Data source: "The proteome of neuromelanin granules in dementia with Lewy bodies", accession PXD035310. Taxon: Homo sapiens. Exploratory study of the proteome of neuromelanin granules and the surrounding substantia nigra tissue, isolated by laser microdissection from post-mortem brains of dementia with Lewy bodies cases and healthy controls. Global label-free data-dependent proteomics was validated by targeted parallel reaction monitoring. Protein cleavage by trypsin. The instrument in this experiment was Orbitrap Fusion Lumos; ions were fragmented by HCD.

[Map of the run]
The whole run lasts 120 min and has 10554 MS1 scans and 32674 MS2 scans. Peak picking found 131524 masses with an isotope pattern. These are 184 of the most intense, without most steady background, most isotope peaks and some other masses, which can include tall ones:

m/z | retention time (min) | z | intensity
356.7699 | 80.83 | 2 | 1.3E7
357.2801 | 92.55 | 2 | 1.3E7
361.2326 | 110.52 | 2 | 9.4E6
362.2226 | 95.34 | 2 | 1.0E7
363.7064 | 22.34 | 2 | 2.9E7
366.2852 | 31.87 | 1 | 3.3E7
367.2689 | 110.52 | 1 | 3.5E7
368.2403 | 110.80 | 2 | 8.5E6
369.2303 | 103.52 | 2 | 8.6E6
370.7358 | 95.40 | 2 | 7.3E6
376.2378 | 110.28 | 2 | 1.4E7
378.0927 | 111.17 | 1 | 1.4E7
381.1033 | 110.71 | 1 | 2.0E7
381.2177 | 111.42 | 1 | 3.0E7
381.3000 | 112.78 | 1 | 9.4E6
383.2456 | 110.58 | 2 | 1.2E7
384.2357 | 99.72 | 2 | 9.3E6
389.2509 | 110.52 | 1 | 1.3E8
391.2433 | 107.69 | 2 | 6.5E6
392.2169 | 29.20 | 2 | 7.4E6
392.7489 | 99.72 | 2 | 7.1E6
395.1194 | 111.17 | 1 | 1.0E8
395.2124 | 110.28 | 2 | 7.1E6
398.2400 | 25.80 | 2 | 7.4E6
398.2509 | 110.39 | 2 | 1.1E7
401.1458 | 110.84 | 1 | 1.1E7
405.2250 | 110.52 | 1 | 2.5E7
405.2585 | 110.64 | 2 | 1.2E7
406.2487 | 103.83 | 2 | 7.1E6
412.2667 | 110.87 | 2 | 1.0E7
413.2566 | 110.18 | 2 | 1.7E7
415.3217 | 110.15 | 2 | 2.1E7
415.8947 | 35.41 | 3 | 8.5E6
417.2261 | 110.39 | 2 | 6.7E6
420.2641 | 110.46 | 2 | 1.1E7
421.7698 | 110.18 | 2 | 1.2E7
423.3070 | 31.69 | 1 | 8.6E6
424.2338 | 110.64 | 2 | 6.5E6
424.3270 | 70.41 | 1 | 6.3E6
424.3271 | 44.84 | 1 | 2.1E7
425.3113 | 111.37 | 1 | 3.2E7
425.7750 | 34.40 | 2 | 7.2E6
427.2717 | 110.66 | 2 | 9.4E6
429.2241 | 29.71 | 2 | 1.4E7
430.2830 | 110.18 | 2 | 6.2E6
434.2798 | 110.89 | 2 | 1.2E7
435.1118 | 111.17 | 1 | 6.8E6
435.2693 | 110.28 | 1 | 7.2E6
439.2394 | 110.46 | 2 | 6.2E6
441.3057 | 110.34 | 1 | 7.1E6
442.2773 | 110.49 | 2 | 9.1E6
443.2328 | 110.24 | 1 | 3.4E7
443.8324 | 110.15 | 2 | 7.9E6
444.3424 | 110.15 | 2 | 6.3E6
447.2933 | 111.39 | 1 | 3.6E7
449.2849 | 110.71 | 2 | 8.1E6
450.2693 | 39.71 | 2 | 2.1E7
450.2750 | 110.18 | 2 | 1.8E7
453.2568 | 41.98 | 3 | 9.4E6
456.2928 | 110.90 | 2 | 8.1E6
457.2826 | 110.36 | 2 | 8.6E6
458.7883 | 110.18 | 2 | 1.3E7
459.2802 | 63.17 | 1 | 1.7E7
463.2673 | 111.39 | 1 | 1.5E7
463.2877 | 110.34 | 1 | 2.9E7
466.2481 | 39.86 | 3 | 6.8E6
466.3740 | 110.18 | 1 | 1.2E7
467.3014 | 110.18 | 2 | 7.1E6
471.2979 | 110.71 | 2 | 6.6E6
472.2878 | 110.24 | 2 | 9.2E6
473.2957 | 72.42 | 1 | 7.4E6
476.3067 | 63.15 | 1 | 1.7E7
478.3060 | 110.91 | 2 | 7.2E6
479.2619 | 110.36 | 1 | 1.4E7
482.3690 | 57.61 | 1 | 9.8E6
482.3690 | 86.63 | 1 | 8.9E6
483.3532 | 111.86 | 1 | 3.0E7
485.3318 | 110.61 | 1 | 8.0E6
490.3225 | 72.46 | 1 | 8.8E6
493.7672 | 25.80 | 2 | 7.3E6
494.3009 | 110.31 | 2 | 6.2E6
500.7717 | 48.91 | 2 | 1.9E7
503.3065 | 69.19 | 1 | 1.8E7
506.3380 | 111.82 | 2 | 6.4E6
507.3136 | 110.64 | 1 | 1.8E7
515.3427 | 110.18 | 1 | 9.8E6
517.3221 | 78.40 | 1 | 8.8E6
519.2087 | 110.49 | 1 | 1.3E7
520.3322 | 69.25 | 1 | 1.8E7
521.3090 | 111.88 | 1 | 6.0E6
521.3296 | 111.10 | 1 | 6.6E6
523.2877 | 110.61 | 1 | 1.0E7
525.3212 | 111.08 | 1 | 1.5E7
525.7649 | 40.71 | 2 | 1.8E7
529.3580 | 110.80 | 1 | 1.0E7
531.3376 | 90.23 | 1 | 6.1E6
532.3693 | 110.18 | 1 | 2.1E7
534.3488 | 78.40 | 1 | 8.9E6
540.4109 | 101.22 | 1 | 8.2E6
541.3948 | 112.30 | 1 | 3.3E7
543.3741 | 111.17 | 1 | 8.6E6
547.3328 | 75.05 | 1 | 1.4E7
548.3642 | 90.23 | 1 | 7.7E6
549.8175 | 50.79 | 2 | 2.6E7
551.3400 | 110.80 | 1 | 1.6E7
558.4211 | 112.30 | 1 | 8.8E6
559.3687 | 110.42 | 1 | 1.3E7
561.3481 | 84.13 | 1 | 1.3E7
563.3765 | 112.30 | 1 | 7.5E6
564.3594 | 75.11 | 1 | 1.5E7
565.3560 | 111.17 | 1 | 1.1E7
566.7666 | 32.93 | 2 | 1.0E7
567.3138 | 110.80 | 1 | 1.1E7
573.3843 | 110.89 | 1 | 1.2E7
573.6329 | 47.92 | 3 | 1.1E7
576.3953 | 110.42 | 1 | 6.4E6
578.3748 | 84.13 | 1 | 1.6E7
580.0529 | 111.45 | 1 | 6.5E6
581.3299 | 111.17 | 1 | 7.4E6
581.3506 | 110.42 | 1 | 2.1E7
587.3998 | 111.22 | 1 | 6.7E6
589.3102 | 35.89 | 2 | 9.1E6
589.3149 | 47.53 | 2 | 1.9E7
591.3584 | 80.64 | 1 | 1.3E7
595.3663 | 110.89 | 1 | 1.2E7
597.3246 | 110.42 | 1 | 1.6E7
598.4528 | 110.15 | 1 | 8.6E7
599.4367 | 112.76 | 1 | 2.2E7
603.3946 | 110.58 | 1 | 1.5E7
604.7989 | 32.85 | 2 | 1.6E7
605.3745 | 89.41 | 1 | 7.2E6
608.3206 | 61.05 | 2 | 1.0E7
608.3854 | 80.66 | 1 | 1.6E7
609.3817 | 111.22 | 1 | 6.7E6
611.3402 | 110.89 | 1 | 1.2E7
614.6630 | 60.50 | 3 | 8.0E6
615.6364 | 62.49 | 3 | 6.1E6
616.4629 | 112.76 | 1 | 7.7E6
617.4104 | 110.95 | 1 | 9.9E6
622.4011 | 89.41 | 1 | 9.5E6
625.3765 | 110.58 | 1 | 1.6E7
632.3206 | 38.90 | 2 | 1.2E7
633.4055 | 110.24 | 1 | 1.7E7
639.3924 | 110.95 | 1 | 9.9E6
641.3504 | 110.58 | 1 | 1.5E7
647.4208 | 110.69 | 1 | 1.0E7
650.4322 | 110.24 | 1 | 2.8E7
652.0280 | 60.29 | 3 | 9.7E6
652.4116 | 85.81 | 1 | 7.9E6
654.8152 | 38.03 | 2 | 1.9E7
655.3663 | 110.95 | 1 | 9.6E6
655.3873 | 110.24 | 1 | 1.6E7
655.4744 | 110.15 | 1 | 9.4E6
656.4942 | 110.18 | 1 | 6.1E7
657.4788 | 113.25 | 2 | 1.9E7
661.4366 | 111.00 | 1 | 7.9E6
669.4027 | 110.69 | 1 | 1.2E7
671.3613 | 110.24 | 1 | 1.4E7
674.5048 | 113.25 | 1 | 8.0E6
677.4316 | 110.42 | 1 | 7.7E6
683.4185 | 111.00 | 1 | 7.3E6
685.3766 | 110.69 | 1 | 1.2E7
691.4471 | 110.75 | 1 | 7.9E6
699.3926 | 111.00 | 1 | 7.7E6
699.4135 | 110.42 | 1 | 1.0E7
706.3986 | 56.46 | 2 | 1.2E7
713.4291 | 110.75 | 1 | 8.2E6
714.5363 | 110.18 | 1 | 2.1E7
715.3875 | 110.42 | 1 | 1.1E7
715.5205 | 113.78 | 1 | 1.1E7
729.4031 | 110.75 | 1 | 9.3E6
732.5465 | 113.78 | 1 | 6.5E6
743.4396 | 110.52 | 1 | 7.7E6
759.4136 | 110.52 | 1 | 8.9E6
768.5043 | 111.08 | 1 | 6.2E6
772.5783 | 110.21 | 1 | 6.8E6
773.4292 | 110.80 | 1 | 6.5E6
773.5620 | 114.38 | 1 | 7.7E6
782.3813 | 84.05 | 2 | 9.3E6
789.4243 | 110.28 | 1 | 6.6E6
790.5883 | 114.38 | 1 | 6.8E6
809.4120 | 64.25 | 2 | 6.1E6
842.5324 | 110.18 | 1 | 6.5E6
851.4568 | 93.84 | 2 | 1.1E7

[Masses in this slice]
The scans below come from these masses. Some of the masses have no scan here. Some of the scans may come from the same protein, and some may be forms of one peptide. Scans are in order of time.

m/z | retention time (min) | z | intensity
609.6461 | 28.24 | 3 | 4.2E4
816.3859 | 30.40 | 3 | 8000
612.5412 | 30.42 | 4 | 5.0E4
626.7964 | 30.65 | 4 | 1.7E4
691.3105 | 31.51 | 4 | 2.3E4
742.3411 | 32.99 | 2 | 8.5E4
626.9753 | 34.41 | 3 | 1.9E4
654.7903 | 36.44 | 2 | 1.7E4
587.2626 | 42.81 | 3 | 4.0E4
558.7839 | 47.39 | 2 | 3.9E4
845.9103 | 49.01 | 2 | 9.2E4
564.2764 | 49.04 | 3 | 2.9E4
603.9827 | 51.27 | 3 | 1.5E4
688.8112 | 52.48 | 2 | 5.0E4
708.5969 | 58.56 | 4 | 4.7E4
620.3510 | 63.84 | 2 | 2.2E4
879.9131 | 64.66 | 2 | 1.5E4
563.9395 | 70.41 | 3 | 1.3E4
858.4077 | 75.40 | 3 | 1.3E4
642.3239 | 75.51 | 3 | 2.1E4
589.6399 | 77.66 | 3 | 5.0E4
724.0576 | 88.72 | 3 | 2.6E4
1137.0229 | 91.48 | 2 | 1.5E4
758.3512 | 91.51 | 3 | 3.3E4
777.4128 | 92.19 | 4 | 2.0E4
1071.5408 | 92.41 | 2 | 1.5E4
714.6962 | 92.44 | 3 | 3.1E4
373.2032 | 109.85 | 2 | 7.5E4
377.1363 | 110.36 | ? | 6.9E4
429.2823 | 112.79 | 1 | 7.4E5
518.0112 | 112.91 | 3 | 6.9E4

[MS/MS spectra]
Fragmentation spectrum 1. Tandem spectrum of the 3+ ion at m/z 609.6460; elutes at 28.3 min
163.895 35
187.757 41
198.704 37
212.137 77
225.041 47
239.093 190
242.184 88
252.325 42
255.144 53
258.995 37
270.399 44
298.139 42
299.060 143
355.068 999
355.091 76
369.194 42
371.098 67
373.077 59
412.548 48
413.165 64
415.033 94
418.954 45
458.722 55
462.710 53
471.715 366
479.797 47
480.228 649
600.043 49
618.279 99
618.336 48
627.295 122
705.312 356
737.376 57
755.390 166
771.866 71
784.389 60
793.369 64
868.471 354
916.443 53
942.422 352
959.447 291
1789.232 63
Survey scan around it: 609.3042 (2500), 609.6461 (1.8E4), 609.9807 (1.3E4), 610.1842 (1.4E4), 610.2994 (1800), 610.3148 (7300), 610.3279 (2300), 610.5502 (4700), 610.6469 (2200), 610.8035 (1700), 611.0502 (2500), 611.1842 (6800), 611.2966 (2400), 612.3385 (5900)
Fragment ions: {"959.447": "y8", "480.228": "y8 2+", "793.369": "y14 2+", "242.184": "b2", "755.390": "b7", "868.471": "b8", "942.422": "y8-NH3", "471.715": "y8-NH3 2+", "737.376": "b7-H2O", "369.194": "b7-H2O 2+", "298.139": "int. PEA", "413.165": "int. PEAD", "627.295": "int. PEADTL"}
Proposed peptides:
1) LKPEADTLPRSGEQ(deam)ER - 0.60
From: Hepatic and glial cell adhesion molecule (HEPACAM, Q14CZ8), if the peptide is right

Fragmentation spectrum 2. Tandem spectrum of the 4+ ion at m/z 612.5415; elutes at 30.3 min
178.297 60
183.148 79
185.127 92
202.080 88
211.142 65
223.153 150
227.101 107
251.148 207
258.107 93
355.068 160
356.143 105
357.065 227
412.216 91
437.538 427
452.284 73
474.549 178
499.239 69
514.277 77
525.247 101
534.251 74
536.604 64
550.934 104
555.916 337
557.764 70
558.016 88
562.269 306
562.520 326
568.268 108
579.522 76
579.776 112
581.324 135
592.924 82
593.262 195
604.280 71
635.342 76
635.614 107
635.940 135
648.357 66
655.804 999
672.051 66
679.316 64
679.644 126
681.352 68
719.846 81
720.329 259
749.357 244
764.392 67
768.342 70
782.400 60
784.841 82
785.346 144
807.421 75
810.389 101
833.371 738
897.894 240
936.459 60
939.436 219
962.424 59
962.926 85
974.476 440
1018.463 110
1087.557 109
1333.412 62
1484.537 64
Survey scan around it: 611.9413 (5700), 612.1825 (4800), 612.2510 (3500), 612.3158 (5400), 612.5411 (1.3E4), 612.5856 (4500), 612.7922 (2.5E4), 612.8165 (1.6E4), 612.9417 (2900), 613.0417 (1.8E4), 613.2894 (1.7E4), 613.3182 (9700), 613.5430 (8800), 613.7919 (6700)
Fragment ions: {"499.239": "y8 2+", "655.804": "y11 2+", "437.538": "y11 3+", "720.329": "y12 2+", "784.841": "y13 2+", "833.371": "y14 2+", "555.916": "y14 3+", "897.894": "y15 2+", "1018.463": "y17 2+", "679.316": "y17 3+", "749.357": "y19 3+", "562.269": "y19 4+", "202.080": "b3", "412.216": "b5", "782.400": "b8", "635.342": "b7-H2O", "764.392": "b8-H2O", "183.148": "int. PI-CO", "211.142": "int. PI", "227.101": "int. EP", "258.107": "int. QE", "356.143": "int. EPE", "452.284": "int. PIIQ", "581.324": "int. PIIQE", "562.520": "y19 4+ M+1", "679.644": "y17 3+ M+1", "785.346": "y13 2+ M+1"}
Proposed peptides:
1) GGSPIIQEPEEPSEHREESSPR - 0.90
From: Ankyrin-2 (ANK2, Q01484)
Likely interfering peptide: SAQEEITEYR, 2+, precursor 613.29. Ions: y4 568.268, y5 681.352, y6 810.389, y7 939.436

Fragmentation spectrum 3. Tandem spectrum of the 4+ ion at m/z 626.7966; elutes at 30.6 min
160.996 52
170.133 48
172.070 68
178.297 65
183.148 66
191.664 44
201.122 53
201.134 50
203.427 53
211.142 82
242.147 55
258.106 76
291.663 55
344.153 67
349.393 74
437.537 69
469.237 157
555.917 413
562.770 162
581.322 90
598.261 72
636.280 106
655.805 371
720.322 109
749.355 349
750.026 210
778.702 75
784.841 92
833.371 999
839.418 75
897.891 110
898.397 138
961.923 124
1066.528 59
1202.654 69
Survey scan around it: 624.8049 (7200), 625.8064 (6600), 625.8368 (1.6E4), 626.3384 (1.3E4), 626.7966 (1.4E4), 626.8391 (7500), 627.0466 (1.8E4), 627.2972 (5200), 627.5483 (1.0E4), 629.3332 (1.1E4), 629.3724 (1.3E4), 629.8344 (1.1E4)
Fragment ions: {"655.805": "y11 2+", "437.537": "y11 3+", "720.322": "y12 2+", "784.841": "y13 2+", "833.371": "y14 2+", "555.917": "y14 3+", "897.891": "y15 2+", "961.923": "y16 2+", "749.355": "y19 3+", "172.070": "b2", "469.237": "b5", "839.418": "b8", "183.148": "int. PI-CO", "211.142": "int. PI", "242.147": "int. IQ", "258.106": "int. QE", "581.322": "int. PIIQE", "898.397": "y15 2+ M+1"}
Proposed peptides:
1) (cam)-GGSPIIQEPEEPSEHREESSPR - 0.35
From: Ankyrin-2 (ANK2, Q01484), if the peptide is right

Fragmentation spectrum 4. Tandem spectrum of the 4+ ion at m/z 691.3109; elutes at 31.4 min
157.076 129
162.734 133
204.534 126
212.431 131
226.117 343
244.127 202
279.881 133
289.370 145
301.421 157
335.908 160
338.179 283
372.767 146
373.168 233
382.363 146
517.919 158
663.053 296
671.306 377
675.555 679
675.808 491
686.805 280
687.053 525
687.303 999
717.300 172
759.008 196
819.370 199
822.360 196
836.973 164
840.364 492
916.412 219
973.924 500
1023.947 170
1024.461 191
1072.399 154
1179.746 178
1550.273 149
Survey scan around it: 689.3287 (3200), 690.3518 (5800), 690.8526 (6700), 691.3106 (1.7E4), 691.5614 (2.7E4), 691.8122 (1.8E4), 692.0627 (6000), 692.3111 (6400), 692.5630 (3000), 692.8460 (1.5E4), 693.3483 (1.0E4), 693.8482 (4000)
Fragment ions: {"338.179": "y2", "671.306": "y5", "916.412": "y15 2+", "973.924": "y16 2+", "759.008": "y19 3+", "840.364": "y21 3+", "244.127": "b2", "373.168": "b3", "717.300": "b6", "226.117": "b2-H2O", "686.805": "prec-H2O 4+", "687.053": "prec-NH3 4+", "687.303": "prec-NH3 4+ M+1"}
Proposed peptides:
1) DKEDTQVDSEARPM(ox)KDETFGEYR - 0.90
From: Neural cell adhesion molecule L1 (L1CAM, P32004)

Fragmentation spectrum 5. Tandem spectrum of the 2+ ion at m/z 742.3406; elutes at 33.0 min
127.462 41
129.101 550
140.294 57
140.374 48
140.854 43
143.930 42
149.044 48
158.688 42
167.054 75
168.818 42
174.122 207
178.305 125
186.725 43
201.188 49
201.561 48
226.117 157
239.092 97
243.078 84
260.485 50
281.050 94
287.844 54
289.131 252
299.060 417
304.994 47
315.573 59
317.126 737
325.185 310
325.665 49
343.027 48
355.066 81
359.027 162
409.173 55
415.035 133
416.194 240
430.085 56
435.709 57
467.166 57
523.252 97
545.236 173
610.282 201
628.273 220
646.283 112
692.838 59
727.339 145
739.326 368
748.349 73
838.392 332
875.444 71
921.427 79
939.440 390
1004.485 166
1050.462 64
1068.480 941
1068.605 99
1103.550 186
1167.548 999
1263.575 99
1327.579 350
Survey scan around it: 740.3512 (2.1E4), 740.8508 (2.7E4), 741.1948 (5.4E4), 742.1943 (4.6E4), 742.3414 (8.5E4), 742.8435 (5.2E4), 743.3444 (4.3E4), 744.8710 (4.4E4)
Fragment ions: {"523.252": "y5", "610.282": "y6", "739.326": "y7", "838.392": "y8", "939.440": "y9", "1068.480": "y10", "1167.548": "y11", "1327.579": "y12", "317.126": "b2", "416.194": "b3", "545.236": "b4", "646.283": "b5", "875.444": "y9-CH4SO", "921.427": "y9-H2O", "1004.485": "y10-CH4SO", "1050.462": "y10-H2O", "1103.550": "y11-CH4SO", "1263.575": "y12-CH4SO", "628.273": "b5-H2O", "727.339": "b6-H2O", "129.101": "a1", "289.131": "a2"}
Proposed peptides:
1) (cam)-VC(cam)VETVESGAM(ox)TK - 0.90
From: Isocitrate dehydrogenase [NADP], mitochondrial (IDH2, P48735)

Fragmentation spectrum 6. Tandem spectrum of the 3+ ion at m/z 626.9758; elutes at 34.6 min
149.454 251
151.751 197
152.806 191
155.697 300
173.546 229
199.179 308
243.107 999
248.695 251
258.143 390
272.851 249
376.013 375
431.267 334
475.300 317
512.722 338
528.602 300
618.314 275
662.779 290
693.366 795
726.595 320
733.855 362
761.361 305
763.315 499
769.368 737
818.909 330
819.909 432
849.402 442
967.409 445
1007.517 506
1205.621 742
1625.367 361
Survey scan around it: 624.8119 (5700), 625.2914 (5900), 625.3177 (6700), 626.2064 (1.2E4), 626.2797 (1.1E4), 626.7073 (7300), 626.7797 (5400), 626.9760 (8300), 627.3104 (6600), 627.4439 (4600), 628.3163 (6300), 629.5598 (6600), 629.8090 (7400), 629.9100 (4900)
Fragment ions: {"431.267": "y3", "693.366": "y5", "1007.517": "y8", "1205.621": "y10", "733.855": "y12 2+", "769.368": "y13 2+", "818.909": "y14 2+", "243.107": "b2"}
Proposed peptides:
1) NQVAM(ox)NPTNTVFDAK(cam)R - 0.35
From: Heat shock cognate 71 kDa protein (HSPA8, P11142), if the peptide is right

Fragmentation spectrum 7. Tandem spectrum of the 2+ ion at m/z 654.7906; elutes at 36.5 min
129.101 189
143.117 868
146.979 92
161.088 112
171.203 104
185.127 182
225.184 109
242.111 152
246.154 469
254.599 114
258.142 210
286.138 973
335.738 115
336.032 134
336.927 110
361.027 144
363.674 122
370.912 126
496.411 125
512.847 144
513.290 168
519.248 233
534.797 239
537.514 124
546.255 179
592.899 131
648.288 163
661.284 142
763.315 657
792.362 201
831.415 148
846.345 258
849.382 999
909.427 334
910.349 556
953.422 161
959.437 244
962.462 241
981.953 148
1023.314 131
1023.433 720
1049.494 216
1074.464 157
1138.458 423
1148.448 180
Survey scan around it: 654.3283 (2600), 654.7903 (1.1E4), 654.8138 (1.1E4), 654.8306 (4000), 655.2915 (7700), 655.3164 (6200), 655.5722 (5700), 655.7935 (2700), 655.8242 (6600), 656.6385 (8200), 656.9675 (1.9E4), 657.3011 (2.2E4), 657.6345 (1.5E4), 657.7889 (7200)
Fragment ions: {"246.154": "y2", "519.248": "y5", "648.288": "y6", "763.315": "y7", "910.349": "y8", "1023.433": "y9", "1138.458": "y10", "286.138": "b2", "546.255": "b4", "661.284": "b5", "959.437": "y9-CH4SO", "1074.464": "y10-CH4SO", "143.117": "a1", "258.142": "a2"}
Proposed peptides:
1) (cam)-LDLM(ox)DEGTDAR - 0.80
From: Dynamin-1 (DNM1, Q05193) (or a close relative), if the peptide is right

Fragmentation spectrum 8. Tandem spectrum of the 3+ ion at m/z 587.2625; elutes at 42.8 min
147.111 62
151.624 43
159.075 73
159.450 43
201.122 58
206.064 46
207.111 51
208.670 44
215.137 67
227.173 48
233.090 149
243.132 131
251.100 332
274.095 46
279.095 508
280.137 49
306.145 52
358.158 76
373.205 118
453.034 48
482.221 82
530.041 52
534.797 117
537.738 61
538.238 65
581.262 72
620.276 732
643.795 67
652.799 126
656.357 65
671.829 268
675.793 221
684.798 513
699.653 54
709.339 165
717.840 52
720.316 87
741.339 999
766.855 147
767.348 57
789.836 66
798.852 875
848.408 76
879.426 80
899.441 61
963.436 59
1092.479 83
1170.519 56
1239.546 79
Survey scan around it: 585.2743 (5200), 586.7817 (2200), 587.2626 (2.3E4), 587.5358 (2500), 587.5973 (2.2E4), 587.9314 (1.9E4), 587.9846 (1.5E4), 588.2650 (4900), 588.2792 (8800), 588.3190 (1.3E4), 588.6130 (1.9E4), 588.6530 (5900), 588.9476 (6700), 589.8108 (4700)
Fragment ions: {"147.111": "y1", "373.205": "y3", "720.316": "y6", "848.408": "y7", "963.436": "y8", "482.221": "y8 2+", "1092.479": "y9", "1239.546": "y10", "620.276": "y10 2+", "684.798": "y11 2+", "741.339": "y12 2+", "798.852": "y13 2+", "279.095": "b2", "899.441": "y8-CH4SO", "537.738": "y9-H2O 2+", "652.799": "y11-CH4SO 2+", "675.793": "y11-H2O 2+", "709.339": "y12-CH4SO 2+", "766.855": "y13-CH4SO 2+", "251.100": "a2", "215.137": "int. IE-CO", "243.132": "int. IE", "358.158": "int. DIE", "538.238": "y9-H2O 2+ M+1"}
Proposed peptides:
1) YDIEFEDKEM(ox)APEK - 0.99
From: Neural cell adhesion molecule L1 (L1CAM, P32004)

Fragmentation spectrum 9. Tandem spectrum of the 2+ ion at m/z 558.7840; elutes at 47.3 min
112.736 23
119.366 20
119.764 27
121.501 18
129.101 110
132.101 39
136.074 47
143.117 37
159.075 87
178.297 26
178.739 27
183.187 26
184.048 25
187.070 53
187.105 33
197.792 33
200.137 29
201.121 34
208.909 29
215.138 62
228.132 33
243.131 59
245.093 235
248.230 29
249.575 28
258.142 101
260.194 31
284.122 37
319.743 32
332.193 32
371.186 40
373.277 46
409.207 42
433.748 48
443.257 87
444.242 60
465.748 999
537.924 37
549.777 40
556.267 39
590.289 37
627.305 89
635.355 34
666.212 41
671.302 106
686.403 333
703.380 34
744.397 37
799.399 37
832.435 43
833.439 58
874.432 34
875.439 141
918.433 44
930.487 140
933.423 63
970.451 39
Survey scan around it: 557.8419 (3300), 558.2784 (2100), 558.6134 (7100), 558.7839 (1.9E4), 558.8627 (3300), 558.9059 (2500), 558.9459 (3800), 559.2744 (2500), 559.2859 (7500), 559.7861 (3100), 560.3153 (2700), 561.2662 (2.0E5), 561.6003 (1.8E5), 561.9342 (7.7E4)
Fragment ions: {"132.101": "y1", "260.194": "y2", "373.277": "y3", "686.403": "y6", "833.439": "y7", "930.487": "y8", "465.748": "y8 2+", "187.070": "b2", "284.122": "b3", "433.748": "y8-CH4SO 2+", "159.075": "a2", "549.777": "prec-H2O 2+", "245.093": "int. PM(ox)", "671.302": "int. PM(ox)PSEL"}
Proposed peptides:
1) GEPM(ox)PSELKL - 0.99
From: Glyoxylate reductase/hydroxypyruvate reductase (GRHPR, Q9UBQ7)
Likely interfering peptide: LEQGQAIDDLM(ox)PAQK, 3+, precursor 558.28. Ions: b2 243.131, y4 443.257, b5 556.267, y5 590.289, b6 627.305, y6 703.380, y8 933.423

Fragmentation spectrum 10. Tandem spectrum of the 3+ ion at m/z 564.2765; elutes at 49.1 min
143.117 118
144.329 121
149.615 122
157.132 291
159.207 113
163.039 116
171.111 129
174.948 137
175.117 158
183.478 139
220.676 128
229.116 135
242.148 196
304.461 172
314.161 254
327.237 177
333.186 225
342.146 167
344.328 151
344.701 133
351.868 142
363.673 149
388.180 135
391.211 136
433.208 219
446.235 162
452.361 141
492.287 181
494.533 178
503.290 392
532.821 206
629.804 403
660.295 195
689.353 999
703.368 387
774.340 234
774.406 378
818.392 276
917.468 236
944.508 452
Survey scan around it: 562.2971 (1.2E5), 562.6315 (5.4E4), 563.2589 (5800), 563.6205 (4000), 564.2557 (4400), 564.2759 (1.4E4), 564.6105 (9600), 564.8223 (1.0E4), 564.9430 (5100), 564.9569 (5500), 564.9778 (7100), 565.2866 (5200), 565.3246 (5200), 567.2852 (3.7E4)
Fragment ions: {"175.117": "y1", "333.186": "y3", "503.290": "y5", "689.353": "y7", "818.392": "y8", "917.468": "y9", "629.804": "y12 2+", "433.208": "b4", "774.340": "b7", "157.132": "a2", "242.148": "int. GLA", "342.146": "int. M(ox)PP"}
Proposed peptides:
1) LATM(ox)PPM(ox)VEGEGLASR - 0.90
From: Ankyrin-2 (ANK2, Q01484)

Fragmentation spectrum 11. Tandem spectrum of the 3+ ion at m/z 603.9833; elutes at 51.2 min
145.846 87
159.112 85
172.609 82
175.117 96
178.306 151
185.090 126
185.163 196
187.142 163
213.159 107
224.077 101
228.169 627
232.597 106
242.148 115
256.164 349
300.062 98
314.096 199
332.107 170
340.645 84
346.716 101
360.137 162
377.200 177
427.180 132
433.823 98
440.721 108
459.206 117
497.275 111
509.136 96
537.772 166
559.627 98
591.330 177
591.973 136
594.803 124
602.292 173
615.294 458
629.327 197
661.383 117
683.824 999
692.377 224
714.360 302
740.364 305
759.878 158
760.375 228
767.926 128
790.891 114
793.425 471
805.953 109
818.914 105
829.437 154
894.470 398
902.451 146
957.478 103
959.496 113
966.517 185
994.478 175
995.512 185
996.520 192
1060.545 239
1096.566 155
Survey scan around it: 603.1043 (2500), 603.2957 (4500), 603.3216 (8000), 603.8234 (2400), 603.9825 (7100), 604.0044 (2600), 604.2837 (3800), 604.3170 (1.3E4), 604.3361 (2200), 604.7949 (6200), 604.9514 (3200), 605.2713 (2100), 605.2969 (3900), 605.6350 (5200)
Fragment ions: {"377.200": "y3", "591.330": "y5", "692.377": "y6", "793.425": "y7", "894.470": "y8", "995.512": "y9", "1096.566": "y10", "256.164": "b2", "615.294": "b5", "714.360": "b6", "228.169": "a2", "360.137": "int. TEE", "459.206": "int. VTEE", "996.520": "y9 M+1"}
Proposed peptides:
1) (cam)-VVTEEVTTTTTTITEK - 0.70
From: Ankyrin-2 (ANK2, Q01484), if the peptide is right

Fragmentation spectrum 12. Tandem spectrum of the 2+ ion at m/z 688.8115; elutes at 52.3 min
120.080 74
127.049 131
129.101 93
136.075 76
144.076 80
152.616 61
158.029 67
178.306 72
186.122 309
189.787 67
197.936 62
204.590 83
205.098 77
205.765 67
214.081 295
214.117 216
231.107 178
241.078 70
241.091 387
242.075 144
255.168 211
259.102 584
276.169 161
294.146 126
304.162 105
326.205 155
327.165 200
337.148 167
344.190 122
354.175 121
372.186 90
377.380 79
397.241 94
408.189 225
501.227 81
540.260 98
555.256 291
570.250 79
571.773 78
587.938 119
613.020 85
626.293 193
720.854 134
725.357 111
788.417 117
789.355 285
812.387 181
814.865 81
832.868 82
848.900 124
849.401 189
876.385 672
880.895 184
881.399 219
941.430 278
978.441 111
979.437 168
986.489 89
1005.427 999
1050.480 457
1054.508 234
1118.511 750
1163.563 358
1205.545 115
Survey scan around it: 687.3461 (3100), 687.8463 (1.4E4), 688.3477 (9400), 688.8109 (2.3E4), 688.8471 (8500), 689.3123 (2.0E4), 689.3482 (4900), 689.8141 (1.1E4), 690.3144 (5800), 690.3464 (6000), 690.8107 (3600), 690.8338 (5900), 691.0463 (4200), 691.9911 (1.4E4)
Fragment ions: {"294.146": "y2", "408.189": "y3", "555.256": "y4", "626.293": "y5", "789.355": "y6", "876.385": "y7", "1005.427": "y8", "1118.511": "y9", "1205.545": "y10", "259.102": "b2", "372.186": "b3", "501.227": "b4", "129.101": "y1-H2O", "725.357": "y6-CH4SO", "812.387": "y7-CH4SO", "941.430": "y8-CH4SO", "1054.508": "y9-CH4SO", "241.091": "b2-H2O", "242.075": "b2-NH3", "354.175": "b3-H2O", "570.250": "b5-H2O", "144.076": "a1", "231.107": "a2", "344.190": "a3", "120.080": "immonium F", "136.075": "immonium Y"}
Proposed peptides:
1) (cam)-NSLESYAFNM(ox)K - 0.90
From: Heat shock cognate 71 kDa protein (HSPA8, P11142)

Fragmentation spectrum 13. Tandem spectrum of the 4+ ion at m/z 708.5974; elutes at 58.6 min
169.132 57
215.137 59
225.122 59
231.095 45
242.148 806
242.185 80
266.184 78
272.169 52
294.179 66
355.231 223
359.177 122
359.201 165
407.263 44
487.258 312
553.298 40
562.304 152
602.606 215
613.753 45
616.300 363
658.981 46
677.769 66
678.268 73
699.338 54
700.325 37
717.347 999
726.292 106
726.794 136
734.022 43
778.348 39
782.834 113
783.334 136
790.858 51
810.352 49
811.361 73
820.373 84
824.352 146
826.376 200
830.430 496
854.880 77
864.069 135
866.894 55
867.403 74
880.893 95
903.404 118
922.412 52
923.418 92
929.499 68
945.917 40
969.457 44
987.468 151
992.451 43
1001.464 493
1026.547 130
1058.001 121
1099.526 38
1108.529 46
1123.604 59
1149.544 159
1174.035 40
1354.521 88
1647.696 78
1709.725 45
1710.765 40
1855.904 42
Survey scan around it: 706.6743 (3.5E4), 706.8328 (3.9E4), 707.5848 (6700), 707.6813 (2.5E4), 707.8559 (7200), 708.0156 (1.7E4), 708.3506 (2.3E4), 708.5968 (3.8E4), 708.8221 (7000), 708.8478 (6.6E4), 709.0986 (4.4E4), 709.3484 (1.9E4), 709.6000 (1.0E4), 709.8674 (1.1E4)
Fragment ions: {"272.169": "y2", "359.201": "y3", "487.258": "y4", "616.300": "y5", "717.347": "y6", "359.177": "y6 2+", "830.430": "y7", "929.499": "y8", "1026.547": "y9", "1123.604": "y10", "562.304": "y10 2+", "826.376": "y21 3+", "864.069": "y22 3+", "242.148": "b2", "355.231": "b3", "854.880": "b14 2+", "903.404": "b15 2+", "602.606": "b15 3+", "1001.464": "b17 2+", "1058.001": "b18 2+", "1108.529": "b19 2+", "699.338": "y6-H2O", "700.325": "y6-NH3", "553.298": "y10-H2O 2+", "225.122": "b2-NH3", "992.451": "b17-H2O 2+", "1099.526": "b19-H2O 2+", "215.137": "int. IT", "231.095": "int. TE", "294.179": "int. PPV", "407.263": "int. PPVI"}
Proposed peptides:
1) IQIPEEYEGHHVM(ox)EPPVITEQSPR - 0.75
2) IQIP(ox)EEYEGHHVMEPPVITEQSPR - 0.05
Same sequence; the site is what is uncertain.
From: Neural cell adhesion molecule L1 (L1CAM, P32004)

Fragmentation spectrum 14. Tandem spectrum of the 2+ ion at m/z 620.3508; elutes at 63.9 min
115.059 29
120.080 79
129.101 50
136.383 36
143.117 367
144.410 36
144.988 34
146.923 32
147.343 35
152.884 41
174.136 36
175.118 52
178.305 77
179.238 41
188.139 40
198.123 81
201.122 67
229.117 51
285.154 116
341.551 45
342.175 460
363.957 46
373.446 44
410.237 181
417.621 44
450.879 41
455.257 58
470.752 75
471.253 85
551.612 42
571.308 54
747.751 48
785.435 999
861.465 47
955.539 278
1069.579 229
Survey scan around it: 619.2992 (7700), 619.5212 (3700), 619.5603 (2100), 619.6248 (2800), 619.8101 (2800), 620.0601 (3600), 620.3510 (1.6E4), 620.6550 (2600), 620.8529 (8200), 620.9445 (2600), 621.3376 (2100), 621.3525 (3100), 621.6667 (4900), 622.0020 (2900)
Fragment ions: {"785.435": "y7", "955.539": "y9", "1069.579": "y10", "285.154": "b2", "342.175": "b3", "455.257": "b4", "129.101": "y1-H2O", "201.122": "y2-NH3", "571.308": "y5-H2O", "143.117": "a1", "229.117": "int. VE"}
Proposed peptides:
1) (cam)-INGIPVEELAK - 0.40
From: Neural cell adhesion molecule L1 (L1CAM, P32004), if the peptide is right

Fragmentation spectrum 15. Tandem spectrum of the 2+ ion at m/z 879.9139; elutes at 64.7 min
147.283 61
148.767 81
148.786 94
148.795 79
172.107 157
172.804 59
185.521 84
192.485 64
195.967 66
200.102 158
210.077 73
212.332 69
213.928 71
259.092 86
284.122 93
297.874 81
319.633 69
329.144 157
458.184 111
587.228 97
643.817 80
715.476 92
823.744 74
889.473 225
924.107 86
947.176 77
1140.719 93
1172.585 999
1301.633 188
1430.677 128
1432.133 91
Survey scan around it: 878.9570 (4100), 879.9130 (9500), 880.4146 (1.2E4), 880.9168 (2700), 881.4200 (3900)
Fragment ions: {"889.473": "y7", "1172.585": "y10", "1301.633": "y11", "1430.677": "y12", "200.102": "b2", "329.144": "b3", "458.184": "b4", "587.228": "b5", "172.107": "a2", "259.092": "int. EE", "284.122": "int. EPG"}
Proposed peptides:
1) (cam)-AAEEEPGEPFEIVER - 0.40
From: Ankyrin-2 (ANK2, Q01484), if the peptide is right

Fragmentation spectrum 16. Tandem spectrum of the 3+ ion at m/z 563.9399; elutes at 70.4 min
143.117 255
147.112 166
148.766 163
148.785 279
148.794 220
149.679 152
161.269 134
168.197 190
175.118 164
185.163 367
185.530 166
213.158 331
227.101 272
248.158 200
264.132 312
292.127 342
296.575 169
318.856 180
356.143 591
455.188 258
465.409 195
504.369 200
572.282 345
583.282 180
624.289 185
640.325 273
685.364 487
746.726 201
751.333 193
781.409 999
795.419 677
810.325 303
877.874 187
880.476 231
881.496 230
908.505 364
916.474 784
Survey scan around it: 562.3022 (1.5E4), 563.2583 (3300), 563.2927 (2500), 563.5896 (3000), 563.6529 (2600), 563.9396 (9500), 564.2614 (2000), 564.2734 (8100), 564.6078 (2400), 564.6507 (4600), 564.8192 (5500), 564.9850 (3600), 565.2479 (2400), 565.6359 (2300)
Fragment ions: {"147.112": "y1", "248.158": "y2", "781.409": "y7", "880.476": "y8", "292.127": "b2", "455.188": "b3", "810.325": "b6", "264.132": "a2", "356.143": "int. PEE"}
Proposed peptides:
1) (cam)-SFYPEEVSSM(ox)VLTK - 0.40
From: Heat shock cognate 71 kDa protein (HSPA8, P11142), if the peptide is right

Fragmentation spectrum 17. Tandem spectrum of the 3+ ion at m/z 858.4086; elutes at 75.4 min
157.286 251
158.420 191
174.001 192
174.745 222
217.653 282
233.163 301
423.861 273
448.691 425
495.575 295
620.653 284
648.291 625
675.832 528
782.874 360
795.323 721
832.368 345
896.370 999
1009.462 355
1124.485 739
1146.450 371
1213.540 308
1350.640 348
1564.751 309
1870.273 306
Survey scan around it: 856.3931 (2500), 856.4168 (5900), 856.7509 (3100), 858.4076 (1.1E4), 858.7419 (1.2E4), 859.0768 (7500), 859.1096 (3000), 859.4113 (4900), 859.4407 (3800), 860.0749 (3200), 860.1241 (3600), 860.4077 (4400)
Fragment ions: {"648.291": "y5", "795.323": "y6", "896.370": "y7", "448.691": "y7 2+", "1009.462": "y8", "1124.485": "y9", "1350.640": "b11", "675.832": "b11 2+", "1564.751": "b13", "782.874": "b13 2+", "233.163": "a2"}
Proposed peptides:
1) FLEANKIEFEEVDITM(ox)SEEQR - 0.90
From: SH3 domain-binding glutamic acid-rich-like protein 2 (SH3BGRL2, Q9UJC5)

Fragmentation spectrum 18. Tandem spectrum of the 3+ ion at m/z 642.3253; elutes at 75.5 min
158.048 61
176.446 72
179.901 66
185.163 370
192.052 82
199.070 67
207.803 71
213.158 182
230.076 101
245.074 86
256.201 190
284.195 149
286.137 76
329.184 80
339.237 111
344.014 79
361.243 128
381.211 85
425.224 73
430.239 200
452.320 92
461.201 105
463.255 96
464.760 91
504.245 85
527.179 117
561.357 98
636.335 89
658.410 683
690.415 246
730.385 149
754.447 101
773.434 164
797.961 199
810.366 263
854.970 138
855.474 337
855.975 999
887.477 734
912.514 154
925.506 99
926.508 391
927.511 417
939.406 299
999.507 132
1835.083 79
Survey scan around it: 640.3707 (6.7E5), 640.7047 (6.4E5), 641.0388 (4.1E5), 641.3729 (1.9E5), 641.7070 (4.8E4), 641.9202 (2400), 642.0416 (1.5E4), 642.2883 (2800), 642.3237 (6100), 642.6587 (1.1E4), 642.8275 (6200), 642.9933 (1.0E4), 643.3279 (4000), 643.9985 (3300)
Fragment ions: {"361.243": "y3", "561.357": "y5", "658.410": "y6", "773.434": "y7", "887.477": "y8", "284.195": "b2", "810.366": "b6", "939.406": "b7", "256.201": "a2", "527.179": "int. YM(ox)TD"}
Proposed peptides:
1) (cam)-ILYM(ox)TDEVNDPSLTIK - 0.70
From: Cytochrome c oxidase subunit 2 (MT-CO2, P00403), if the peptide is right

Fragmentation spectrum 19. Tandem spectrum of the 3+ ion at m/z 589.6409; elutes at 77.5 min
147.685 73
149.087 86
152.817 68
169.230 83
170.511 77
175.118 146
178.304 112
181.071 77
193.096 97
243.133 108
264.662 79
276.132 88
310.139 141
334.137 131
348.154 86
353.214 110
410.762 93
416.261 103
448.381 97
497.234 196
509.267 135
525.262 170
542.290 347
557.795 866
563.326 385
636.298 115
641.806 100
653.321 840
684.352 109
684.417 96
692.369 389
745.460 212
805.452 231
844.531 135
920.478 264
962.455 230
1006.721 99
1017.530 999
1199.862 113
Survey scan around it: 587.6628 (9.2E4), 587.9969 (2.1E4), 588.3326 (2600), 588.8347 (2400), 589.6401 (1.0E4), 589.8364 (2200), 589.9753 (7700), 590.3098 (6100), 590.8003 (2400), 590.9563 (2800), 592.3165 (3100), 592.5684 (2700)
Fragment ions: {"175.118": "y1", "416.261": "y3", "563.326": "y4", "692.369": "y5", "805.452": "y6", "920.478": "y7", "1017.530": "y8", "509.267": "y8 2+", "557.795": "y9 2+", "353.214": "b3", "525.262": "b5", "653.321": "b6", "962.455": "b9", "636.298": "b6-NH3", "243.133": "int. IE", "276.132": "int. FQ", "310.139": "int. PPD", "497.234": "int. PVGDQ"}
Proposed peptides:
1) (cam)-VPVGDQPPDIEFQIR - 0.70
From: Dynamin-1 (DNM1, Q05193), if the peptide is right

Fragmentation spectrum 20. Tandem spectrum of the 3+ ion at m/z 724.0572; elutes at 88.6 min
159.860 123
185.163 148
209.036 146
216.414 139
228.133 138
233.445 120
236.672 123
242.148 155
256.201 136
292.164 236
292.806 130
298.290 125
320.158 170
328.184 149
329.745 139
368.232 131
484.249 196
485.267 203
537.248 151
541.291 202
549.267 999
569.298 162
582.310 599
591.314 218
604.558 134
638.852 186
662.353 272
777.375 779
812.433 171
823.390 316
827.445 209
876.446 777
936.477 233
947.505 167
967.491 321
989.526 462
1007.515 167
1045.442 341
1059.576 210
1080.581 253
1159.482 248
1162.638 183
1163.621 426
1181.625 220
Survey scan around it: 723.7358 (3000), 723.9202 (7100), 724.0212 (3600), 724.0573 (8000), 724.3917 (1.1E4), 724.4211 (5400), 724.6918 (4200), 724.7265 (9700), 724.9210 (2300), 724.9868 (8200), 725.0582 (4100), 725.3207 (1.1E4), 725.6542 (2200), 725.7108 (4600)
Fragment ions: {"549.267": "y5", "662.353": "y6", "777.375": "y7", "876.446": "y8", "989.526": "y9", "320.158": "b2", "967.491": "b8", "484.249": "b8 2+", "1080.581": "b9", "1181.625": "b10", "591.314": "b10 2+", "485.267": "y5-CH4SO", "1163.621": "b10-H2O", "582.310": "b10-H2O 2+", "638.852": "b11-H2O 2+", "292.164": "a2", "228.133": "int. LN", "328.184": "int. LVD"}
Proposed peptides:
1) (cam)-VYSPHVLNLTLVDLPGM(ox)TK - 0.20
2) (cam)-VYSPHVLNLTLVDLP(ox)GMTK - 0.10
Same sequence; the site is what is uncertain.
From: Dynamin-1 (DNM1, Q05193), if the peptide is right

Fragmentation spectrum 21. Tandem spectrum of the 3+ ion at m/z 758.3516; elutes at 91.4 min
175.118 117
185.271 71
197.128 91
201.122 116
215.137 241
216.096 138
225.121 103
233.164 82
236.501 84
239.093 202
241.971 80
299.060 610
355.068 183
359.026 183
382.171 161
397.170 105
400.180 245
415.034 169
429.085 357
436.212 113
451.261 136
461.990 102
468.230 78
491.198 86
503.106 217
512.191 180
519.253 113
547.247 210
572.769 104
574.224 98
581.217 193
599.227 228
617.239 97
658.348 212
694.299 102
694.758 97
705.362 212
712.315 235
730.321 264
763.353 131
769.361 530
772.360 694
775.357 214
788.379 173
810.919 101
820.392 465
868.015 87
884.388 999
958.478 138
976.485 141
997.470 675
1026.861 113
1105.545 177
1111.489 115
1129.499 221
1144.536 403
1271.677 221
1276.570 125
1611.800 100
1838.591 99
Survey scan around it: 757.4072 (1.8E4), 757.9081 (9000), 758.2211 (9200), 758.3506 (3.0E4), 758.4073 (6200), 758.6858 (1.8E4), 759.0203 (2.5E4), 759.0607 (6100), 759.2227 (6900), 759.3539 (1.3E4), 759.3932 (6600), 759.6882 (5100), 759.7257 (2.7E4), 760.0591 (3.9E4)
Fragment ions: {"175.118": "y1", "451.261": "y3", "769.361": "y6", "884.388": "y7", "997.470": "y8", "1144.536": "y9", "572.769": "y9 2+", "772.360": "y13 2+", "617.239": "b6", "730.321": "b7", "1129.499": "b11", "1276.570": "b12", "705.362": "y6-CH4SO", "763.353": "y13-H2O 2+", "820.392": "y14-NH3 2+", "225.121": "b2-H2O", "397.170": "b4-H2O", "512.191": "b5-H2O", "599.227": "b6-H2O", "712.315": "b7-H2O", "1111.489": "b11-H2O", "215.137": "a2", "201.122": "int. SL", "216.096": "int. SQ", "400.180": "int. PSSQ", "547.247": "int. PSSQF"}
Proposed peptides:
1) ELGDDSLPSSQFLDGM(ox)NYLR - 0.90
From: Ankyrin-2 (ANK2, Q01484)

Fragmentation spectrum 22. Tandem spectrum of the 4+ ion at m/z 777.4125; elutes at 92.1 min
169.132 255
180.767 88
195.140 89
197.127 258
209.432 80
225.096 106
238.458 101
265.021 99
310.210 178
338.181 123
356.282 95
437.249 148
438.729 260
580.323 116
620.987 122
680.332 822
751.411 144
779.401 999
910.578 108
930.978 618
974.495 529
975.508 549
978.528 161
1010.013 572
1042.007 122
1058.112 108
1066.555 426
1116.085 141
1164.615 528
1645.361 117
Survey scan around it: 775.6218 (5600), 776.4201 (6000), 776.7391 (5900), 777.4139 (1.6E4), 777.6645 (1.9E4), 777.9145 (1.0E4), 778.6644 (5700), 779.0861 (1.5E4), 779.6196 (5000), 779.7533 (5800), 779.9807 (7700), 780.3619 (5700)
Fragment ions: {"930.978": "y16 2+", "620.987": "y16 3+", "974.495": "y17 2+", "1010.013": "y18 2+", "1066.555": "y19 2+", "1116.085": "y20 2+", "1164.615": "y21 2+", "225.096": "b2", "338.181": "b3", "437.249": "b4", "680.332": "b6", "779.401": "b7", "438.729": "b8 2+", "580.323": "b11 2+", "169.132": "int. VP-CO", "197.127": "int. VP", "310.210": "int. PVL"}
Proposed peptides:
1) SHLVNEVPVLASPDLLSEVSEM(ox)KQDLIK - 0.90
From: Ankyrin-2 (ANK2, Q01484)

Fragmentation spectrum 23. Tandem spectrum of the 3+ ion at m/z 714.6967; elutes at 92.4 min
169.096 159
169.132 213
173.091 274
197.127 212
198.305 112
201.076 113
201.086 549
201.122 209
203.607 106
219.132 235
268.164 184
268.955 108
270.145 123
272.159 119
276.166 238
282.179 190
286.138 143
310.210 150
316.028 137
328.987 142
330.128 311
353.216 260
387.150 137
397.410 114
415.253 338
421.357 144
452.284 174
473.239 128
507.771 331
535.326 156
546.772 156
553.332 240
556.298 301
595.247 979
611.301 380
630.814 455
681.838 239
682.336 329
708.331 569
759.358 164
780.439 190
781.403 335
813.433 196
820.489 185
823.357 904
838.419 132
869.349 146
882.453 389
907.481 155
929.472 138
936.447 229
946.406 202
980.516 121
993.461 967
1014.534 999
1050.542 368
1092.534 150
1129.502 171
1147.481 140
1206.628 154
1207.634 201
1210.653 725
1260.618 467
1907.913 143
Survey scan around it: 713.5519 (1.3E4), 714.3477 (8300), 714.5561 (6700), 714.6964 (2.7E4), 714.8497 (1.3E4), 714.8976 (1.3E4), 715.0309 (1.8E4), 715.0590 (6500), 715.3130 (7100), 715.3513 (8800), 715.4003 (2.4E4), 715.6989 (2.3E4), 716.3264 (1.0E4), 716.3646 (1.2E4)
Fragment ions: {"276.166": "y2", "595.247": "y5", "708.331": "y6", "823.357": "y7", "936.447": "y8", "993.461": "y9", "1092.534": "y10", "546.772": "y10 2+", "1260.618": "y12", "630.814": "y12 2+", "201.086": "b2", "330.128": "b3", "611.301": "b6", "682.336": "b7", "781.403": "b8", "882.453": "b9", "1050.542": "b11", "1206.628": "b13", "759.358": "y7-CH4SO", "173.091": "a2", "169.096": "int. PA", "201.122": "int. VT", "268.164": "int. PAV", "270.145": "int. TPA", "272.159": "int. AVT", "282.179": "int. PLA", "286.138": "int. GLD", "353.216": "int. PLAA", "452.284": "int. PLAAV", "553.332": "int. PLAAVT", "1207.634": "b13 M+1"}
Proposed peptides:
1) AEEPLAAVTPAVGLDLGM(ox)DTR - 0.99
From: Amphiphysin (AMPH, P49418)

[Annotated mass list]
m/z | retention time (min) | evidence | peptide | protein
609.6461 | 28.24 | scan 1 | LKPEADTLPRSGEQ(deam)ER (uncertain) | HEPACAM, if the peptide is right
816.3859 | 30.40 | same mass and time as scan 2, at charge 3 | GGSPIIQEPEEPSEHREESSPR | ANK2
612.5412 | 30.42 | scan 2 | GGSPIIQEPEEPSEHREESSPR | ANK2
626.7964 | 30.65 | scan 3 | (cam)-GGSPIIQEPEEPSEHREESSPR (only a guess) | ANK2, if the peptide is right
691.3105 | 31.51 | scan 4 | DKEDTQVDSEARPM(ox)KDETFGEYR | L1CAM
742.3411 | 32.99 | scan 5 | (cam)-VC(cam)VETVESGAM(ox)TK | IDH2
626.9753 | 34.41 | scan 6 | NQVAM(ox)NPTNTVFDAK(cam)R (only a guess) | HSPA8, if the peptide is right
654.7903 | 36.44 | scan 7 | (cam)-LDLM(ox)DEGTDAR (uncertain) | DNM1 (or a close relative), if the peptide is right
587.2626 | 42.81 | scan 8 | YDIEFEDKEM(ox)APEK | L1CAM
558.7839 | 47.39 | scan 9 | GEPM(ox)PSELKL | GRHPR
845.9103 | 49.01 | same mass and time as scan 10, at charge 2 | LATM(ox)PPM(ox)VEGEGLASR | ANK2
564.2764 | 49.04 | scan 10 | LATM(ox)PPM(ox)VEGEGLASR | ANK2
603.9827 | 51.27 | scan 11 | (cam)-VVTEEVTTTTTTITEK (uncertain) | ANK2, if the peptide is right
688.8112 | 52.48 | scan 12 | (cam)-NSLESYAFNM(ox)K | HSPA8
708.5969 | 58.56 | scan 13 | IQIPEEYEGHHVM(ox)EPPVITEQSPR (site uncertain) | L1CAM
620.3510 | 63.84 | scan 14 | (cam)-INGIPVEELAK (only a guess) | L1CAM, if the peptide is right
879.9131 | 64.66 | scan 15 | (cam)-AAEEEPGEPFEIVER (only a guess) | ANK2, if the peptide is right
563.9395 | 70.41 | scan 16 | (cam)-SFYPEEVSSM(ox)VLTK (only a guess) | HSPA8, if the peptide is right
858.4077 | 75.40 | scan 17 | FLEANKIEFEEVDITM(ox)SEEQR | SH3BGRL2
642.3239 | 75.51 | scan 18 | (cam)-ILYM(ox)TDEVNDPSLTIK (uncertain) | MT-CO2, if the peptide is right
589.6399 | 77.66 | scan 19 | (cam)-VPVGDQPPDIEFQIR (uncertain) | DNM1, if the peptide is right
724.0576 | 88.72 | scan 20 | (cam)-VYSPHVLNLTLVDLPGM(ox)TK (only a guess) | DNM1, if the peptide is right
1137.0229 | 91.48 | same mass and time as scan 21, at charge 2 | ELGDDSLPSSQFLDGM(ox)NYLR | ANK2
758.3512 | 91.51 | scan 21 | ELGDDSLPSSQFLDGM(ox)NYLR | ANK2
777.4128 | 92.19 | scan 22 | SHLVNEVPVLASPDLLSEVSEM(ox)KQDLIK | ANK2
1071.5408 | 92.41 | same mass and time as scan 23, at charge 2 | AEEPLAAVTPAVGLDLGM(ox)DTR | AMPH
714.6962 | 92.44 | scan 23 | AEEPLAAVTPAVGLDLGM(ox)DTR | AMPH
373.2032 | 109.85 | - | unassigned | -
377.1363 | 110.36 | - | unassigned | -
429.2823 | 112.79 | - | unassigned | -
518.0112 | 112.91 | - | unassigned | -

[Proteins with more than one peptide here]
- Scans 2, 10, 21 and 22: 4 peptides of Ankyrin-2 (ANK2, Q01484). These scans cover residues 869-888, 1014-1029, 1489-1516 and 3821-3842 of its 3957 residues. Scans 3, 11 and 15 may belong here too.
- Scans 4, 8 and 13: 3 peptides of Neural cell adhesion molecule L1 (L1CAM, P32004). These scans cover residues 20-43, 648-661 and 1155-1177 of its 1257 residues. Scan 14 may belong here too.